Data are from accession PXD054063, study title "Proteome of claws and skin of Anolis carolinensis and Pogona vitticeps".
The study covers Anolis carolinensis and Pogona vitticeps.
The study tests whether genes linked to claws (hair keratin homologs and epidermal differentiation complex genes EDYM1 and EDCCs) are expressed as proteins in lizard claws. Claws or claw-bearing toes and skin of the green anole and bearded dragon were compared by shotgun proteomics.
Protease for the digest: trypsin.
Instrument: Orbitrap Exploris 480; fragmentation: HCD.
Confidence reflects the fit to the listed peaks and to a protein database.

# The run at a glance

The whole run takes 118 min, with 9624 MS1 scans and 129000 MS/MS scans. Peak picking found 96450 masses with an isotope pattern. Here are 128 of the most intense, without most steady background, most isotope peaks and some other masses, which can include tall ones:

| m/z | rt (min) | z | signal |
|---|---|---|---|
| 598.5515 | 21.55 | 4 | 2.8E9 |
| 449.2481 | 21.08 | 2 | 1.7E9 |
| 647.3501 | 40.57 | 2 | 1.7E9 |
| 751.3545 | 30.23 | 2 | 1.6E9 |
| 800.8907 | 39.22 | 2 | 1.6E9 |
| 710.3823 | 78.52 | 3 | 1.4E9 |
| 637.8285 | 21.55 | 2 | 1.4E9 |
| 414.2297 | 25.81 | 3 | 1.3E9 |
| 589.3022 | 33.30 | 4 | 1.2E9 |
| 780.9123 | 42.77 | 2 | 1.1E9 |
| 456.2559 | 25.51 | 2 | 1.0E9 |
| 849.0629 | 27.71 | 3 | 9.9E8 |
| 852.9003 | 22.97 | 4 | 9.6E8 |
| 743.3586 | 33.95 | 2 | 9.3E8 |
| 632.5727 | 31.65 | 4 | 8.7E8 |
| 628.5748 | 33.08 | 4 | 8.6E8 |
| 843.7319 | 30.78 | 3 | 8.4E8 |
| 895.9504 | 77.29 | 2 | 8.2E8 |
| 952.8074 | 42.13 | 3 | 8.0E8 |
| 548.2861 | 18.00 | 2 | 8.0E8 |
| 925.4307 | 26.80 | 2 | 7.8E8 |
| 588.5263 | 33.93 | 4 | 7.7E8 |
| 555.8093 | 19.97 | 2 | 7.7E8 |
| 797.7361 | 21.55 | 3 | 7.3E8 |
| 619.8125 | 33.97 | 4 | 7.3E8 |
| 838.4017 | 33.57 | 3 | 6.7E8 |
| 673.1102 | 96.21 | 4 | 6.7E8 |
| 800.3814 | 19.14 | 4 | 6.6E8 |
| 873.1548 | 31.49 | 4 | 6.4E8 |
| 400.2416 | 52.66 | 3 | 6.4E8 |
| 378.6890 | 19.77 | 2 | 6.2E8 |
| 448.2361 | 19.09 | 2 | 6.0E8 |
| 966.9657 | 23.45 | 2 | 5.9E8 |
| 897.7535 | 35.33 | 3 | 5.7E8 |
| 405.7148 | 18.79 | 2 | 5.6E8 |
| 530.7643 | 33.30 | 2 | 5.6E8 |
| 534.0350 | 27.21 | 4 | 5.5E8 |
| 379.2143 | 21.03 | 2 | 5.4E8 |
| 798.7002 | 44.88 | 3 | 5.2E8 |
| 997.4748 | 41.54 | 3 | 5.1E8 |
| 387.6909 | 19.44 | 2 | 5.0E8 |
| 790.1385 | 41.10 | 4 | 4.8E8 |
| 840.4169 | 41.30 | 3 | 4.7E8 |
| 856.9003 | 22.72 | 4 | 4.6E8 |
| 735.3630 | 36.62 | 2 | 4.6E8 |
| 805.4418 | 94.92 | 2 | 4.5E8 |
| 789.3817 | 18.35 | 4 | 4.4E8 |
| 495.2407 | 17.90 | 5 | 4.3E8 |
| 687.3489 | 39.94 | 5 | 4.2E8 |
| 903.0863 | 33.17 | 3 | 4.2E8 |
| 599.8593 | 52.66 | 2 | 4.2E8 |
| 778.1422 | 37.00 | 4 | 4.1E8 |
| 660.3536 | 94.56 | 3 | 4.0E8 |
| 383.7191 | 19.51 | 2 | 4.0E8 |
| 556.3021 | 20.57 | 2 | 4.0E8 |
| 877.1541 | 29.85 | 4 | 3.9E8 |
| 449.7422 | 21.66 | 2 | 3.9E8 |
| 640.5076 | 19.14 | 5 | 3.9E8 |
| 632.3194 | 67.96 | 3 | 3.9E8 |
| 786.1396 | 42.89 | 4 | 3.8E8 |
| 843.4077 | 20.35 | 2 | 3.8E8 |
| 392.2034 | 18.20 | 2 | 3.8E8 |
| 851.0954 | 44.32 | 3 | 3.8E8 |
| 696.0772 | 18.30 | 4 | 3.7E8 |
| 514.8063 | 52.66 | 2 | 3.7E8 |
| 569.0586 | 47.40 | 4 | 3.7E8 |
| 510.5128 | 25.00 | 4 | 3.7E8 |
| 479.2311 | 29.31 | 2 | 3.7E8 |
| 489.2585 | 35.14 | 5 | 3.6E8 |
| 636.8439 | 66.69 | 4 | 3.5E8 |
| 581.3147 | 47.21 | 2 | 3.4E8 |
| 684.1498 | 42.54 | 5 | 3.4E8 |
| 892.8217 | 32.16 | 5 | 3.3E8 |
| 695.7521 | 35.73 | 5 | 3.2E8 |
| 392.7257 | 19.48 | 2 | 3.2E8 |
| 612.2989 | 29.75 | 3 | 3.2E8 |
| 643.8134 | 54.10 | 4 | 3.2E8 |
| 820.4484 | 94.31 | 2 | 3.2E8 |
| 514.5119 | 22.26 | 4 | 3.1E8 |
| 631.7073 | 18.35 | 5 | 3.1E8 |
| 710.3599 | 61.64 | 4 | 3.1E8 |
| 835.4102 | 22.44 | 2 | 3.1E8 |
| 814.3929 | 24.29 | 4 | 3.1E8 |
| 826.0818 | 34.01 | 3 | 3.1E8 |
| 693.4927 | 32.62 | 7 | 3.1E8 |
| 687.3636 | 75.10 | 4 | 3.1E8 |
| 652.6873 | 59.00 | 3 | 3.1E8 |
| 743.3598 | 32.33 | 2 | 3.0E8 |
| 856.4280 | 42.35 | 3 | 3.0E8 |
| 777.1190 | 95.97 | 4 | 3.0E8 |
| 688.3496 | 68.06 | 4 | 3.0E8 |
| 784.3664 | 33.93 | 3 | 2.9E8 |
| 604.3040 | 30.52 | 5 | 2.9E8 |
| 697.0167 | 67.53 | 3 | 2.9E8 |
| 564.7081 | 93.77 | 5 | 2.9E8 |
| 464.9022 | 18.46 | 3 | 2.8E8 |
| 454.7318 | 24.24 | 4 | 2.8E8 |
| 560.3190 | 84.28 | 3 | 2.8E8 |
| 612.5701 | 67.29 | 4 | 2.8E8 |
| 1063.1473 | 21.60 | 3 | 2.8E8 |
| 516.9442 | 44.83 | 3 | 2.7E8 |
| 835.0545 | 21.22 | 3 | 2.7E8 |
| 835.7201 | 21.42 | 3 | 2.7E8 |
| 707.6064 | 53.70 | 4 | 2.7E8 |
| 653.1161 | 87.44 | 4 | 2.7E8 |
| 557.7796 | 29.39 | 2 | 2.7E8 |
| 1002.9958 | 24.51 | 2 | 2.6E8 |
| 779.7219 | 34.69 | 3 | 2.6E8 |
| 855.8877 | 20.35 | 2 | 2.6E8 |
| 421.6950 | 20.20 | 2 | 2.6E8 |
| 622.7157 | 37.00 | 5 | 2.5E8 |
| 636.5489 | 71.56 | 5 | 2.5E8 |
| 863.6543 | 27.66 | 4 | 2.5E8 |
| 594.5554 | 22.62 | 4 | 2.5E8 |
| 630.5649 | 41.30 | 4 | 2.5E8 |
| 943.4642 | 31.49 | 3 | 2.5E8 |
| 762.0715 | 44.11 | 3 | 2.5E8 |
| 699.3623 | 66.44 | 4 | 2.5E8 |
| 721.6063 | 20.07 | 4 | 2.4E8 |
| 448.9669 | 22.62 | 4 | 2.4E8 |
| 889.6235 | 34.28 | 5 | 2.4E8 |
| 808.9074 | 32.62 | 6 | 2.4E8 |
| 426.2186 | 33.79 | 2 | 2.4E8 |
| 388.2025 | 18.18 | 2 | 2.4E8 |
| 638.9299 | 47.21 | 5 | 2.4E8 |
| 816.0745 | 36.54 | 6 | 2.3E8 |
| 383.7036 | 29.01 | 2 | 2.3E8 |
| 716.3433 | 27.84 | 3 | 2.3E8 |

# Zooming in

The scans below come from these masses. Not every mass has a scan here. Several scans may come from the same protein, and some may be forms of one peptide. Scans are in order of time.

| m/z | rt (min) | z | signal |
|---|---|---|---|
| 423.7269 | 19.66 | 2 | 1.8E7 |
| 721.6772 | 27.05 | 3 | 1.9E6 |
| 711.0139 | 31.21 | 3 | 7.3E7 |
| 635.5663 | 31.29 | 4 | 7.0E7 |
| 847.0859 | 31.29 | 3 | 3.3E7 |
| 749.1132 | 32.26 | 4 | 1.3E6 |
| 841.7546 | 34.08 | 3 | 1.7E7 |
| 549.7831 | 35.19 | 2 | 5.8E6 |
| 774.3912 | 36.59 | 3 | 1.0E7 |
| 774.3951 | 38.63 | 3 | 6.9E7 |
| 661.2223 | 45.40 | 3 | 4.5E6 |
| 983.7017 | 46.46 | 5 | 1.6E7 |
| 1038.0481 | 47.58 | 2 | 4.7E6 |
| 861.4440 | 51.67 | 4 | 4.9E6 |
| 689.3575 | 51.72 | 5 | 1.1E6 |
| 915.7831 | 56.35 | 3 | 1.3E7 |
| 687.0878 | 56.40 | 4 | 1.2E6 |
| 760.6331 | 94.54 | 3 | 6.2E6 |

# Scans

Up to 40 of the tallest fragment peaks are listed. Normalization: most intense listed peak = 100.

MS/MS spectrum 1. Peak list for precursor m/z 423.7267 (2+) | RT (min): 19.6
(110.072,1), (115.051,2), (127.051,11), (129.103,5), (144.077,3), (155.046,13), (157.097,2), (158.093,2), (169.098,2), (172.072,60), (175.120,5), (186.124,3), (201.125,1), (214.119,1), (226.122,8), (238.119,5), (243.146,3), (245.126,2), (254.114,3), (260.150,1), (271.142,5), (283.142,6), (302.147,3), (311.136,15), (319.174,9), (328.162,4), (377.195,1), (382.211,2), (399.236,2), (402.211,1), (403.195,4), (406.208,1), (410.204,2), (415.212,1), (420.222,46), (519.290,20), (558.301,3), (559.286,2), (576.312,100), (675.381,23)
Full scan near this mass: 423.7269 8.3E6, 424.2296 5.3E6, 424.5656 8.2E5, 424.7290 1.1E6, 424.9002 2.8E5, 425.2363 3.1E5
Peak annotations: int. VG-CO (129.10), a2 (144.08), b2-NH3 (155.05), int. VG (157.10), y1-NH3 (158.09), b2 (172.07), y1 (175.12), int. NV-CO (186.12), int. VT (201.13), int. NV (214.12), a3 (243.15), y2-NH3 (245.13), b3-NH3 (254.11), y5++ (260.15), b3 (271.14), y3-NH3 (302.15), b4-NH3 (311.14), y3 (319.17), b4 (328.16), y4-H2O (402.21), y4-NH3 (403.20), b5-NH3 (410.20), p-NH3++ (415.21), y4 (420.22), y5 (519.29), y6-H2O (558.30), y6-NH3 (559.29), y6 (576.31), y7 (675.38)
Match: GNVGVTGSR
P(correct): 0.99
Source protein: Collagen alpha-2(I) chain (COL1A2, A0ABM5GML4)

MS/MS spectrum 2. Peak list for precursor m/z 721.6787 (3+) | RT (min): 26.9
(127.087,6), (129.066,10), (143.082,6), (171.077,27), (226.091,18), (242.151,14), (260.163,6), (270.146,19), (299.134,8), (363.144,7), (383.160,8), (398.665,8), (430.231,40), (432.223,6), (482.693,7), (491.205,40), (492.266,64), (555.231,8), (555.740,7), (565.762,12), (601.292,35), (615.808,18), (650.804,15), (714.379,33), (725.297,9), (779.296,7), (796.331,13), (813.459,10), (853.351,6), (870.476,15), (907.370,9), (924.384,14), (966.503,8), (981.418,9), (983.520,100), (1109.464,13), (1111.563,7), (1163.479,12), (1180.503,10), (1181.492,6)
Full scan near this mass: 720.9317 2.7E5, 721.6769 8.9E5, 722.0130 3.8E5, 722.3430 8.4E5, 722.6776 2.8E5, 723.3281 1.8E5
Peak annotations: b2 (129.07), int. P[Oxidation]G-CO (143.08), int. P[Oxidation]G (171.08), y2-H2O (242.15), y2 (260.16), int. P[Oxidation]GV (270.15), b4 (299.13), int. P[Oxidation]GPD (383.16), y4 (430.23), y10++ (492.27), y6 (601.29), y7 (714.38), b9-NH3 (779.30), b9 (796.33), y8 (813.46), b10 (853.35), y9 (870.48), b11-NH3 (907.37), b11 (924.38), y10-NH3 (966.50), y10 (983.52), b13 (1109.46), y12 (1111.56), b14-NH3 (1163.48), b14 (1180.50)
Match: GAP[Oxidation]GPDGNNGAQGAP[Oxidation]GVIGNP[Oxidation]GP[Oxidation]K
P(correct): 0.70
Other candidates: other (prob. 0.30)
Source protein: Collagen alpha-2(I) chain (COL1A2, A0ABM5GML4), if the peptide is right

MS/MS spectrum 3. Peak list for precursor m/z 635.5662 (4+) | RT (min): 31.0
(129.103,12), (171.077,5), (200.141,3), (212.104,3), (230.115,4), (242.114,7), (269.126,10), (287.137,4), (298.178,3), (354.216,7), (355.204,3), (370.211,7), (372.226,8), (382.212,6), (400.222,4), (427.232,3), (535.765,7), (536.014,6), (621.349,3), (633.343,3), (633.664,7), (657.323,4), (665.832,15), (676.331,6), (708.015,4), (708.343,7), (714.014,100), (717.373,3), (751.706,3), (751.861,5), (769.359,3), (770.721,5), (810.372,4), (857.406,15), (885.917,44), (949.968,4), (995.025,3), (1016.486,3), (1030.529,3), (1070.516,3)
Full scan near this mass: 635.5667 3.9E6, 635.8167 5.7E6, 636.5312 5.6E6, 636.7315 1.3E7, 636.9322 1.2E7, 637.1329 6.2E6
Peak annotations: int. P[Oxidation]G (171.08), int. AK (200.14), b3-H2O (212.10), b3 (230.12), int. P[Oxidation]GA (242.11), b4-H2O (269.13), b4 (287.14), int. AKGP (354.22), int. P[Oxidation]GAK (370.21), a5 (372.23), b5-H2O (382.21), b5 (400.22), int. P[Oxidation]GAKG (427.23), y20+++ (657.32), y13++ (665.83), y21+++ (676.33), y22+++ (714.01), y7 (717.37), y23+++ (751.71), y15++ (751.86), y24+++ (770.72), y17++ (857.41), y18++ (885.92), y19++ (949.97), y10 (1016.49), y22++ (1070.52)
Match: GATGLP[Oxidation]GAKGPNGDTGRP[Oxidation]GEP[Oxidation]GLMGAR
P(correct): 0.35
Other candidates: other (prob. 0.65)
Source protein: Collagen alpha-2(I) chain (COL1A2, A0ABM5GML4), if the peptide is right

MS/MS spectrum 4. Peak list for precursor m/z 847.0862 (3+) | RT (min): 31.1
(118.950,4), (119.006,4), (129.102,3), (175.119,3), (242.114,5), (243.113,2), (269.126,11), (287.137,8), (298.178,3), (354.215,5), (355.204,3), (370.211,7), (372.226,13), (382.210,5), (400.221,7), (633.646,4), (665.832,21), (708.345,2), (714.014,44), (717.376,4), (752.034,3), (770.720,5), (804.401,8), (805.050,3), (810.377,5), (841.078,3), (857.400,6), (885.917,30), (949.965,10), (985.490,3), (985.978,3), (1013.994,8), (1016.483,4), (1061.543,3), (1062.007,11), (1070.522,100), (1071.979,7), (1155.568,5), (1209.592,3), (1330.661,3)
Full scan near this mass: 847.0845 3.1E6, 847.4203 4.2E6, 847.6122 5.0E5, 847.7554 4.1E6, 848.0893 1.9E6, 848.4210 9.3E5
Peak annotations: y1 (175.12), int. P[Oxidation]GA (242.11), b4-H2O (269.13), b4 (287.14), int. AKGP (354.22), int. P[Oxidation]GAK (370.21), a5 (372.23), b5-H2O (382.21), b5 (400.22), y13++ (665.83), y7 (717.38), y24+++ (770.72), y25+++ (804.40), p-H2O+++ (841.08), y17++ (857.40), y18++ (885.92), y19++ (949.97), y20++ (985.49), y21++ (1013.99), y10 (1016.48), y22-NH3++ (1062.01), y22++ (1070.52), y24++ (1155.57), b14 (1209.59), y13 (1330.66)
Match: GATGLP[Oxidation]GAKGPNGDTGRP[Oxidation]GEP[Oxidation]GLMGAR
P(correct): 0.35
Other candidates: other (prob. 0.65)
Source protein: Collagen alpha-2(I) chain (COL1A2, A0ABM5GML4), if the peptide is right

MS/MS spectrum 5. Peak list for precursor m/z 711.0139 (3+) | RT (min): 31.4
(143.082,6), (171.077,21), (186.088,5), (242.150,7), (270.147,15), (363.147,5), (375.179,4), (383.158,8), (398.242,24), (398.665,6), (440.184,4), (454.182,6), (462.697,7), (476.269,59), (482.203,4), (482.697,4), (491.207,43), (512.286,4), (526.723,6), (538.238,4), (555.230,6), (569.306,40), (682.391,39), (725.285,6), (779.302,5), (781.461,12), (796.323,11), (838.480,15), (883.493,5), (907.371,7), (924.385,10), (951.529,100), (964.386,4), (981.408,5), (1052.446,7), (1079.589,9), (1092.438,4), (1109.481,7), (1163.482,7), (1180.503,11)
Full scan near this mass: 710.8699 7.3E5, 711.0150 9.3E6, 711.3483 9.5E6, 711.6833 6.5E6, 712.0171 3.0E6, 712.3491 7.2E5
Peak annotations: int. P[Oxidation]G-CO (143.08), int. P[Oxidation]G (171.08), int. QG (186.09), int. P[Oxidation]GV (270.15), int. P[Oxidation]GPD (383.16), y4 (398.24), y10++ (476.27), y5 (512.29), y6 (569.31), y7 (682.39), b9-NH3 (779.30), y8 (781.46), b9 (796.32), y9 (838.48), b11 (924.39), y10 (951.53), b12 (1052.45), y12 (1079.59), b13-NH3 (1092.44), b14-NH3 (1163.48), b14 (1180.50)
Match: GAP[Oxidation]GPDGNNGAQGAP[Oxidation]GVIGNPGPK
P(correct): 0.35
Other candidates: other (prob. 0.65)
Source protein: Collagen alpha-2(I) chain (COL1A2, A0ABM5GML4), if the peptide is right

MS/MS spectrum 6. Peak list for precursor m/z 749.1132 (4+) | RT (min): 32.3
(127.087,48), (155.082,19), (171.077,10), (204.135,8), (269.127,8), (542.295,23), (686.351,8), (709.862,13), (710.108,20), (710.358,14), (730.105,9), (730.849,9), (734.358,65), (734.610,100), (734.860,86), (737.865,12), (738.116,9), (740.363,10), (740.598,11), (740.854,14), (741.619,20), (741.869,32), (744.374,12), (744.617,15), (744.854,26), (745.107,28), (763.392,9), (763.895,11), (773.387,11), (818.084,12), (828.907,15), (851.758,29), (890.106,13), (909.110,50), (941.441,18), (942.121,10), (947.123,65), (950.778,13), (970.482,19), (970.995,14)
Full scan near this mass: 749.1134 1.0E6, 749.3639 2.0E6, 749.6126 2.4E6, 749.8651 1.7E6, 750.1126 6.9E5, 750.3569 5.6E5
Peak annotations: a2 (127.09), b2 (155.08), int. P[Oxidation]G (171.08), y2 (204.14), b3 (269.13), y6 (542.30), y8 (686.35), y31++++ (734.86), p-H2O++++ (744.62), p-NH3++++ (744.85), p-NH3++++ isotope (745.11), y17++ (763.39), y17++ isotope (763.90), y9 (773.39), y26+++ (818.08), y18++ (828.91), y27+++ (851.76), y28+++ (890.11), y29+++ (909.11), y11-NH3 (941.44), y30+++ (947.12), y21++ (970.48)
Match: GPNGDTGRP[Oxidation]GEP[Oxidation]GLMGARGLP[Oxidation]GQSGSP[Oxidation]GPAGK
P(correct): 0.30
Other candidates: other (prob. 0.70)
Source protein: Collagen alpha-2(I) chain (COL1A2, A0ABM5GML4), if the peptide is right

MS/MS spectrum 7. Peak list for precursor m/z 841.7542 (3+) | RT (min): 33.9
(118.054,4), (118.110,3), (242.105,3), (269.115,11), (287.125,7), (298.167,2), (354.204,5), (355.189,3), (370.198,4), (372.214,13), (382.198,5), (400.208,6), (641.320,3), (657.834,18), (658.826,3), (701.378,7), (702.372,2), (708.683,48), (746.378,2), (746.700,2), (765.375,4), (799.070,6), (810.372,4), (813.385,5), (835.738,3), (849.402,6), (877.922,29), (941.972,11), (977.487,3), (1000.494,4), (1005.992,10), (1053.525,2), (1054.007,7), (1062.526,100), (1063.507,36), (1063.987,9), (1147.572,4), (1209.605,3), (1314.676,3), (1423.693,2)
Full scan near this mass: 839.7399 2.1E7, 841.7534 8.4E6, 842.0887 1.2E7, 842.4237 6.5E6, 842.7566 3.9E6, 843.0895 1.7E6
Peak annotations: b8 (641.32), y13++ (657.83), y7 (701.38), y25+++ (799.07), y8-NH3 (813.39), p-H2O+++ (835.74), y17++ (849.40), y18++ (877.92), y19++ (941.97), y20++ (977.49), y10 (1000.49), y21++ (1005.99), y22-H2O++ (1053.53), y22-NH3++ (1054.01), y22++ (1062.53), y24++ (1147.57), b14 (1209.61), y13 (1314.68)
Match: GATGLP[Oxidation]GAKGPNGDTGRP[Oxidation]GEPGLMGAR
P(correct): 0.40
Other candidates: other (prob. 0.60)
Source protein: Collagen alpha-2(I) chain (COL1A2, A0ABM5GML4), if the peptide is right

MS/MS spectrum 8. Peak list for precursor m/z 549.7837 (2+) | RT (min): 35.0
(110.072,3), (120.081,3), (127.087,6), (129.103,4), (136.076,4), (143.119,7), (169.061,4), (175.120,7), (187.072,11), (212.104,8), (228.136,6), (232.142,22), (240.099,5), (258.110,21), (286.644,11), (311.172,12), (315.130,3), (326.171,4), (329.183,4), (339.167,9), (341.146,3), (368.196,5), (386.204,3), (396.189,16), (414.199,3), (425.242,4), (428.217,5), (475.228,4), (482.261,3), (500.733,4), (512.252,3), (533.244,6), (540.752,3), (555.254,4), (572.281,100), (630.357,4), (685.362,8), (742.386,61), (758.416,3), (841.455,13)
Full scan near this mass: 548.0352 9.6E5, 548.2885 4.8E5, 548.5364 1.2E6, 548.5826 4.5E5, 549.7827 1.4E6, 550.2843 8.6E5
Peak annotations: b2-H2O (169.06), y1 (175.12), b2 (187.07), int. GAV (228.14), y2 (232.14), b3-H2O (240.10), b3 (258.11), y6++ (286.64), b4-H2O (339.17), int. PGAD (341.15), a5 (386.20), b5-H2O (396.19), b5 (414.20), y5 (475.23), y6-NH3 (555.25), y6 (572.28), y7 (685.36), y8 (742.39), y9 (841.46)
Match: EGAVGLPGADGR
P(correct): 0.99
Source protein: Collagen alpha-2(I) chain (COL1A2, A0ABM5GML4)

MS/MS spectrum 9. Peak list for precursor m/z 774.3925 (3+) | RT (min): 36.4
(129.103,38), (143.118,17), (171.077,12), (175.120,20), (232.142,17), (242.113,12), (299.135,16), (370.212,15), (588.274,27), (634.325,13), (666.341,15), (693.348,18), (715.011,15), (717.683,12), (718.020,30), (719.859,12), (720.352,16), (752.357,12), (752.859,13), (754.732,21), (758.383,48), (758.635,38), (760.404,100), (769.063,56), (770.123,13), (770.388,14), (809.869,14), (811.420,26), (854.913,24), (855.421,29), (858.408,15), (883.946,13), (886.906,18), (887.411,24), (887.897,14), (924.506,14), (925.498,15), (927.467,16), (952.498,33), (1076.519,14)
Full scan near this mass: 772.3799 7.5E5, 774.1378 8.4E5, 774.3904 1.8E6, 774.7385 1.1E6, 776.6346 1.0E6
Peak annotations: a2 (143.12), y1 (175.12), y2 (232.14), int. GSP (242.11), int. P[Oxidation]GQ (299.14), y6 (588.27), y8 (758.38), y18++ (811.42)
Match: GLP[Oxidation]GQSGSPGPAGKEGAVGLP[Oxidation]GADGR
P(correct): 0.35
Other candidates: other (prob. 0.65)
Source protein: Collagen alpha-2(I) chain (COL1A2, A0ABM5GML4), if the peptide is right

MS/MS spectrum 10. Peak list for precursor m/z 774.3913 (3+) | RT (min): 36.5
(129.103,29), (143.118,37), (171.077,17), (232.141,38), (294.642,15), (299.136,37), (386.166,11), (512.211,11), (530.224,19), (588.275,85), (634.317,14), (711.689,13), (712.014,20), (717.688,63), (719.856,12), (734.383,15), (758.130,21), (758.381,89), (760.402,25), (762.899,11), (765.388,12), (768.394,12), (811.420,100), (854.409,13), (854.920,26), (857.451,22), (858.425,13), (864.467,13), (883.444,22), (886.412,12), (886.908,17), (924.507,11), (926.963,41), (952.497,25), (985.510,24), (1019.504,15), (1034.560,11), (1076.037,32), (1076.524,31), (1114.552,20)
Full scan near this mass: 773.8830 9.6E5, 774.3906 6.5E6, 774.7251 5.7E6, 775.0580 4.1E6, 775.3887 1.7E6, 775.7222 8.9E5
Peak annotations: a2 (143.12), int. P[Oxidation]G (171.08), y2 (232.14), y6++ (294.64), int. P[Oxidation]GQ (299.14), int. P[Oxidation]GQS (386.17), int. P[Oxidation]GQSGS (530.22), y6 (588.28), y24+++ (717.69), y16++ (734.38), y8 (758.38), y17++ (762.90), y18++ (811.42), b10 (854.41), y9 (857.45), y20++ (883.44), y21++ (926.96), y11 (985.51), y23++ (1019.50), y24++ (1076.04), y12 (1114.55)
Match: GLP[Oxidation]GQSGSPGPAGKEGAVGLP[Oxidation]GADGR
P(correct): 0.75
Other candidates: other (prob. 0.25)
Source protein: Collagen alpha-2(I) chain (COL1A2, A0ABM5GML4), if the peptide is right

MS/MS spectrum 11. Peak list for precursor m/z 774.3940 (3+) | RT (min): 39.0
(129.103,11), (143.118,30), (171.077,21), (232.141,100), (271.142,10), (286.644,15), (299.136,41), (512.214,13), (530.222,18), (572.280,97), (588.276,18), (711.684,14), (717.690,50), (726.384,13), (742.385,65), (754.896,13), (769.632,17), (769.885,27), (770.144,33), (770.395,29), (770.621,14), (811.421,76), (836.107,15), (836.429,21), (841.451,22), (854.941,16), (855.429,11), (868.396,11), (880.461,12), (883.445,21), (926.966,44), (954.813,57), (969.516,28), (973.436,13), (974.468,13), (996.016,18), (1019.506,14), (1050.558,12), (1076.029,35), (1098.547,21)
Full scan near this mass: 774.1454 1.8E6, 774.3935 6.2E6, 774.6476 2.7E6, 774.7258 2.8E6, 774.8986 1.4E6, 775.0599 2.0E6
Against scan 8, this peptide measures about 1222.61 Da heavier. Shared peaks include scan 8's y2, y6, y6++, y8 and y9.
Peak annotations: a2 (143.12), int. P[Oxidation]G (171.08), y2 (232.14), y6++ (286.64), int. P[Oxidation]GQ (299.14), int. P[Oxidation]GQSGS (530.22), y6 (572.28), y24+++ (717.69), y16++ (726.38), y8 (742.39), y17++ (754.90), y18++ (811.42), y9 (841.45), y19++ (854.94), y20++ (883.45), y21++ (926.97), y11 (969.52), y23++ (1019.51), y24++ (1076.03), y12 (1098.55)
Match: GLP[Oxidation]GQSGSP[Oxidation]GPAGKEGAVGLPGADGR
P(correct): 0.90
Source protein: Collagen alpha-2(I) chain (COL1A2, A0ABM5GML4)

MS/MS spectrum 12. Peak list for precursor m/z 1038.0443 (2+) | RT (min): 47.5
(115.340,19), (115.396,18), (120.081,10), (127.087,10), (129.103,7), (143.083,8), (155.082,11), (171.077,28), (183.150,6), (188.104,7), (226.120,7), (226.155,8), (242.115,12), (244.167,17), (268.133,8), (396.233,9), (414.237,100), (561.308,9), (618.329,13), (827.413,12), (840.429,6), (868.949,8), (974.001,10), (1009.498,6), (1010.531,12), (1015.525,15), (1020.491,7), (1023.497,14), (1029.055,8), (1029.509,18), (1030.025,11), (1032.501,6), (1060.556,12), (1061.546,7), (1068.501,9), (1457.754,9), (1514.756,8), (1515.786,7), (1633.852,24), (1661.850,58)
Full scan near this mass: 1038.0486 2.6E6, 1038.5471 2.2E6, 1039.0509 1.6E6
Peak annotations: imm(F) (120.08), int. GP-CO (127.09), y1-H2O (129.10), int. P[Oxidation]G-CO (143.08), int. GP (155.08), int. P[Oxidation]G (171.08), b3 (226.12), y2-H2O (226.16), y2 (244.17), int. P[Oxidation]GP (268.13), y4 (414.24), y5 (561.31), y6 (618.33), y17++ (840.43), y18++ (868.95), y20++ (974.00), y10 (1015.53), b12 (1060.56), b16 (1457.75), a18 (1633.85), b18 (1661.85)
Match: AGPIGPAGPRGEP[Oxidation]GNIGFP[Oxidation]GPK
P(correct): 0.35
Other candidates: other (prob. 0.65)
Source protein: Collagen alpha-2(I) chain (COL1A2, A0ABM5GML4), if the peptide is right

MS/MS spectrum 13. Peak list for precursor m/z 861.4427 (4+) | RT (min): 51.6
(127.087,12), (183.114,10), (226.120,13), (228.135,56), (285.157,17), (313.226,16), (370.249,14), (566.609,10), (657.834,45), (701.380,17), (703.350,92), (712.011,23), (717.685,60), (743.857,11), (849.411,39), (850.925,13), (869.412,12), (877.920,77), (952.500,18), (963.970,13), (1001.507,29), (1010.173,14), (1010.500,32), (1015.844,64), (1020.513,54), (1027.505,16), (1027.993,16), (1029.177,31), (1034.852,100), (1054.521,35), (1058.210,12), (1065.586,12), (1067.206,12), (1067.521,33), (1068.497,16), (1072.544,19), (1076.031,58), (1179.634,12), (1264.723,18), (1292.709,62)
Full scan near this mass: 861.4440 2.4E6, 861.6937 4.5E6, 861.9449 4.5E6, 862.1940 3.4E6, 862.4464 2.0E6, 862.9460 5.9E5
Peak annotations: int. GPA (226.12), b3 (228.14), y17+++ (566.61), y13++ (657.83), y7 (701.38), y22+++ (717.69), y15++ (743.86), y17++ (849.41), y18-NH3++ (869.41), y18++ (877.92), y32+++ (1015.84), y21++ (1027.51), y33+++ (1034.85), y22-NH3++ (1067.52), y34+++ (1072.54), y22++ (1076.03), b14 (1179.63), a15 (1264.72), b15 (1292.71)
Match: AGVIGPAGNRGATGLPGAK[Carbamyl]GPNGDTGRP[Oxidation]GEPGLMGAR
P(correct): 0.40
Other candidates: other (prob. 0.60)
Source protein: Collagen alpha-2(I) chain (COL1A2, A0ABM5GML4), if the peptide is right

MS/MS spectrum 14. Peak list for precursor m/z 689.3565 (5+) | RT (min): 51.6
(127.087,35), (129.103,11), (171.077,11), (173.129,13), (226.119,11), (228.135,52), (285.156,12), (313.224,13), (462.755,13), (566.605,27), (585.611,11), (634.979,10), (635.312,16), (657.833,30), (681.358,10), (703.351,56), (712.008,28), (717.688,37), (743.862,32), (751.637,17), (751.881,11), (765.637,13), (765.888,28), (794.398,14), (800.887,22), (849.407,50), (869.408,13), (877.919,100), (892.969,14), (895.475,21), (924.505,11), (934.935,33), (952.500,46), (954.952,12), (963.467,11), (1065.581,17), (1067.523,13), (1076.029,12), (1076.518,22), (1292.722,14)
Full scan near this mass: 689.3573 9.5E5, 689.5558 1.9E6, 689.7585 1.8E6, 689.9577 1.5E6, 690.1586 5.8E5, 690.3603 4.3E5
Peak annotations: int. P[Oxidation]G (171.08), int. GPA (226.12), b3 (228.14), y17+++ (566.61), y18+++ (585.61), y13++ (657.83), y22+++ (717.69), y15++ (743.86), y16++ (800.89), y17++ (849.41), y18-NH3++ (869.41), y18++ (877.92), y19-NH3++ (954.95), y19++ (963.47), y22-NH3++ (1067.52), y22++ (1076.03), b15 (1292.72)
Match: AGVIGPAGNRGATGLPGAK[Carbamyl]GPNGDTGRP[Oxidation]GEPGLMGAR
P(correct): 0.20
Other candidates: AGVIGPAGNRGATGLPGAK[Carbamyl]GPNGDTGRPGEP[Oxidation]GLMGAR (prob. 0.20); other (prob. 0.60)
Source protein: Collagen alpha-2(I) chain (COL1A2, A0ABM5GML4), if the peptide is right

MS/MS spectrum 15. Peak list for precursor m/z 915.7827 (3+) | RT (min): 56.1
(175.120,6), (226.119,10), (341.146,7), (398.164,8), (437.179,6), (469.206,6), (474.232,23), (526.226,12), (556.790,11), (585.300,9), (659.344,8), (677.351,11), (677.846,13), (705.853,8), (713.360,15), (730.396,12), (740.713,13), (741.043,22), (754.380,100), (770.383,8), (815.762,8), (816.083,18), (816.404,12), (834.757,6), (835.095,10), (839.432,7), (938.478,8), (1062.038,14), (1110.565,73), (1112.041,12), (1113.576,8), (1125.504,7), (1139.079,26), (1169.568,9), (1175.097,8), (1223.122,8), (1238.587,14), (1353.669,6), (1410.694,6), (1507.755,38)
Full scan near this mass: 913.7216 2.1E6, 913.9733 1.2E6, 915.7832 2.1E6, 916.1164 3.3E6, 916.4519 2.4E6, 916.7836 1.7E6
Peak annotations: y1 (175.12), int. AGP (226.12), int. DAGP (341.15), b5 (398.16), b6 (469.21), y4 (474.23), b7 (526.23), y11++ (556.79), y12++ (585.30), y6 (659.34), y14++ (677.35), y15++ (705.85), y7-NH3 (713.36), y7 (730.40), y16++ (754.38), y27+++ (834.76), y27+++ isotope (835.10), y18++ (839.43), y22++ (1062.04), y23++ (1110.57), b13 (1125.50), y24++ (1139.08), y12 (1169.57), y26++ (1223.12), b14 (1238.59), y14 (1353.67), y15 (1410.69), y16 (1507.76)
Match: GDAGPAGPP[Oxidation]GFQGLPGPSGPVGEAGKP[Oxidation]GER
P(correct): 0.70
Other candidates: other (prob. 0.30)
Source protein: Collagen alpha-2(I) chain (COL1A2, A0ABM5GML4), if the peptide is right

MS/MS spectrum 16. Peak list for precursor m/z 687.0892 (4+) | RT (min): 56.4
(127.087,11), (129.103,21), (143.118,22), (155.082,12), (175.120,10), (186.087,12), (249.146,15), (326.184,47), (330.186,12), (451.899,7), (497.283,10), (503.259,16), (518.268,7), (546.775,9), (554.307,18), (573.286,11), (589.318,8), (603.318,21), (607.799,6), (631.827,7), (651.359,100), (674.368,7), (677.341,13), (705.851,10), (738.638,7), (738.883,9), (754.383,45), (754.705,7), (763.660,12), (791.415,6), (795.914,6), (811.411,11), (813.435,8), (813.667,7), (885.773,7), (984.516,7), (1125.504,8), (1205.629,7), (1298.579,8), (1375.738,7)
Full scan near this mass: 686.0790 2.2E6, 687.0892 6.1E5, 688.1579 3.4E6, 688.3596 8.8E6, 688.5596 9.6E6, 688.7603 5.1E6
Peak annotations: y1 (175.12), y14+++ (451.90), y16+++ (503.26), y14++ (677.34), y15++ (705.85), y16++ (754.38), b13 (1125.50)
Match: GDAGPAGPP[Oxidation]GFQGLPGPSGPVGEAGKP[Oxidation]GER
P(correct): 0.30
Other candidates: other (prob. 0.70)
Source protein: Collagen alpha-2(I) chain (COL1A2, A0ABM5GML4), if the peptide is right

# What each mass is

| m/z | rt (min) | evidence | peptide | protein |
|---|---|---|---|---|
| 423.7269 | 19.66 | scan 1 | GNVGVTGSR | COL1A2 |
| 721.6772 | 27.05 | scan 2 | GAP[Oxidation]GPDGNNGAQGAP[Oxidation]GVIGNP[Oxidation]GP[Oxidation]K (uncertain) | COL1A2, if the peptide is right |
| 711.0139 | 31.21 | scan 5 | GAP[Oxidation]GPDGNNGAQGAP[Oxidation]GVIGNPGPK (only a guess) | COL1A2, if the peptide is right |
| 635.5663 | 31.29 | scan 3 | GATGLP[Oxidation]GAKGPNGDTGRP[Oxidation]GEP[Oxidation]GLMGAR (only a guess) | COL1A2, if the peptide is right |
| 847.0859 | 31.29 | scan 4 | GATGLP[Oxidation]GAKGPNGDTGRP[Oxidation]GEP[Oxidation]GLMGAR (only a guess) | COL1A2, if the peptide is right |
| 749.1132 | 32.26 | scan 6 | GPNGDTGRP[Oxidation]GEP[Oxidation]GLMGARGLP[Oxidation]GQSGSP[Oxidation]GPAGK (only a guess) | COL1A2, if the peptide is right |
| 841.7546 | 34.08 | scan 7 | GATGLP[Oxidation]GAKGPNGDTGRP[Oxidation]GEPGLMGAR (only a guess) | COL1A2, if the peptide is right |
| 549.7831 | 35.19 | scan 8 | EGAVGLPGADGR | COL1A2 |
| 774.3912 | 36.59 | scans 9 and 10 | GLP[Oxidation]GQSGSPGPAGKEGAVGLP[Oxidation]GADGR (uncertain) | COL1A2, if the peptide is right |
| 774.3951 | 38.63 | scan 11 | GLP[Oxidation]GQSGSP[Oxidation]GPAGKEGAVGLPGADGR | COL1A2 |
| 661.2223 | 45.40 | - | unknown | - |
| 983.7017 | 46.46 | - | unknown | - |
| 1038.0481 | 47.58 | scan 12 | AGPIGPAGPRGEP[Oxidation]GNIGFP[Oxidation]GPK (only a guess) | COL1A2, if the peptide is right |
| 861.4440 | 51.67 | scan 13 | AGVIGPAGNRGATGLPGAK[Carbamyl]GPNGDTGRP[Oxidation]GEPGLMGAR (only a guess) | COL1A2, if the peptide is right |
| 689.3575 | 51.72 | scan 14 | AGVIGPAGNRGATGLPGAK[Carbamyl]GPNGDTGRP[Oxidation]GEPGLMGAR (only a guess) | COL1A2, if the peptide is right |
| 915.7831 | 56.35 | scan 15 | GDAGPAGPP[Oxidation]GFQGLPGPSGPVGEAGKP[Oxidation]GER (uncertain) | COL1A2, if the peptide is right |
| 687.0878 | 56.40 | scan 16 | GDAGPAGPP[Oxidation]GFQGLPGPSGPVGEAGKP[Oxidation]GER (only a guess) | COL1A2, if the peptide is right |
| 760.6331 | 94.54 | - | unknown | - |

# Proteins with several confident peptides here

- Scans 1, 8 and 11: 3 peptides of Collagen alpha-2(I) chain (COL1A2, A0ABM5GML4). These scans cover residues 432-457 and 492-500 of its 1345 residues. Scans 2, 3, 4, 5, 6, 7, 9, 10, 12, 13, 14, 15 and 16 may belong here too.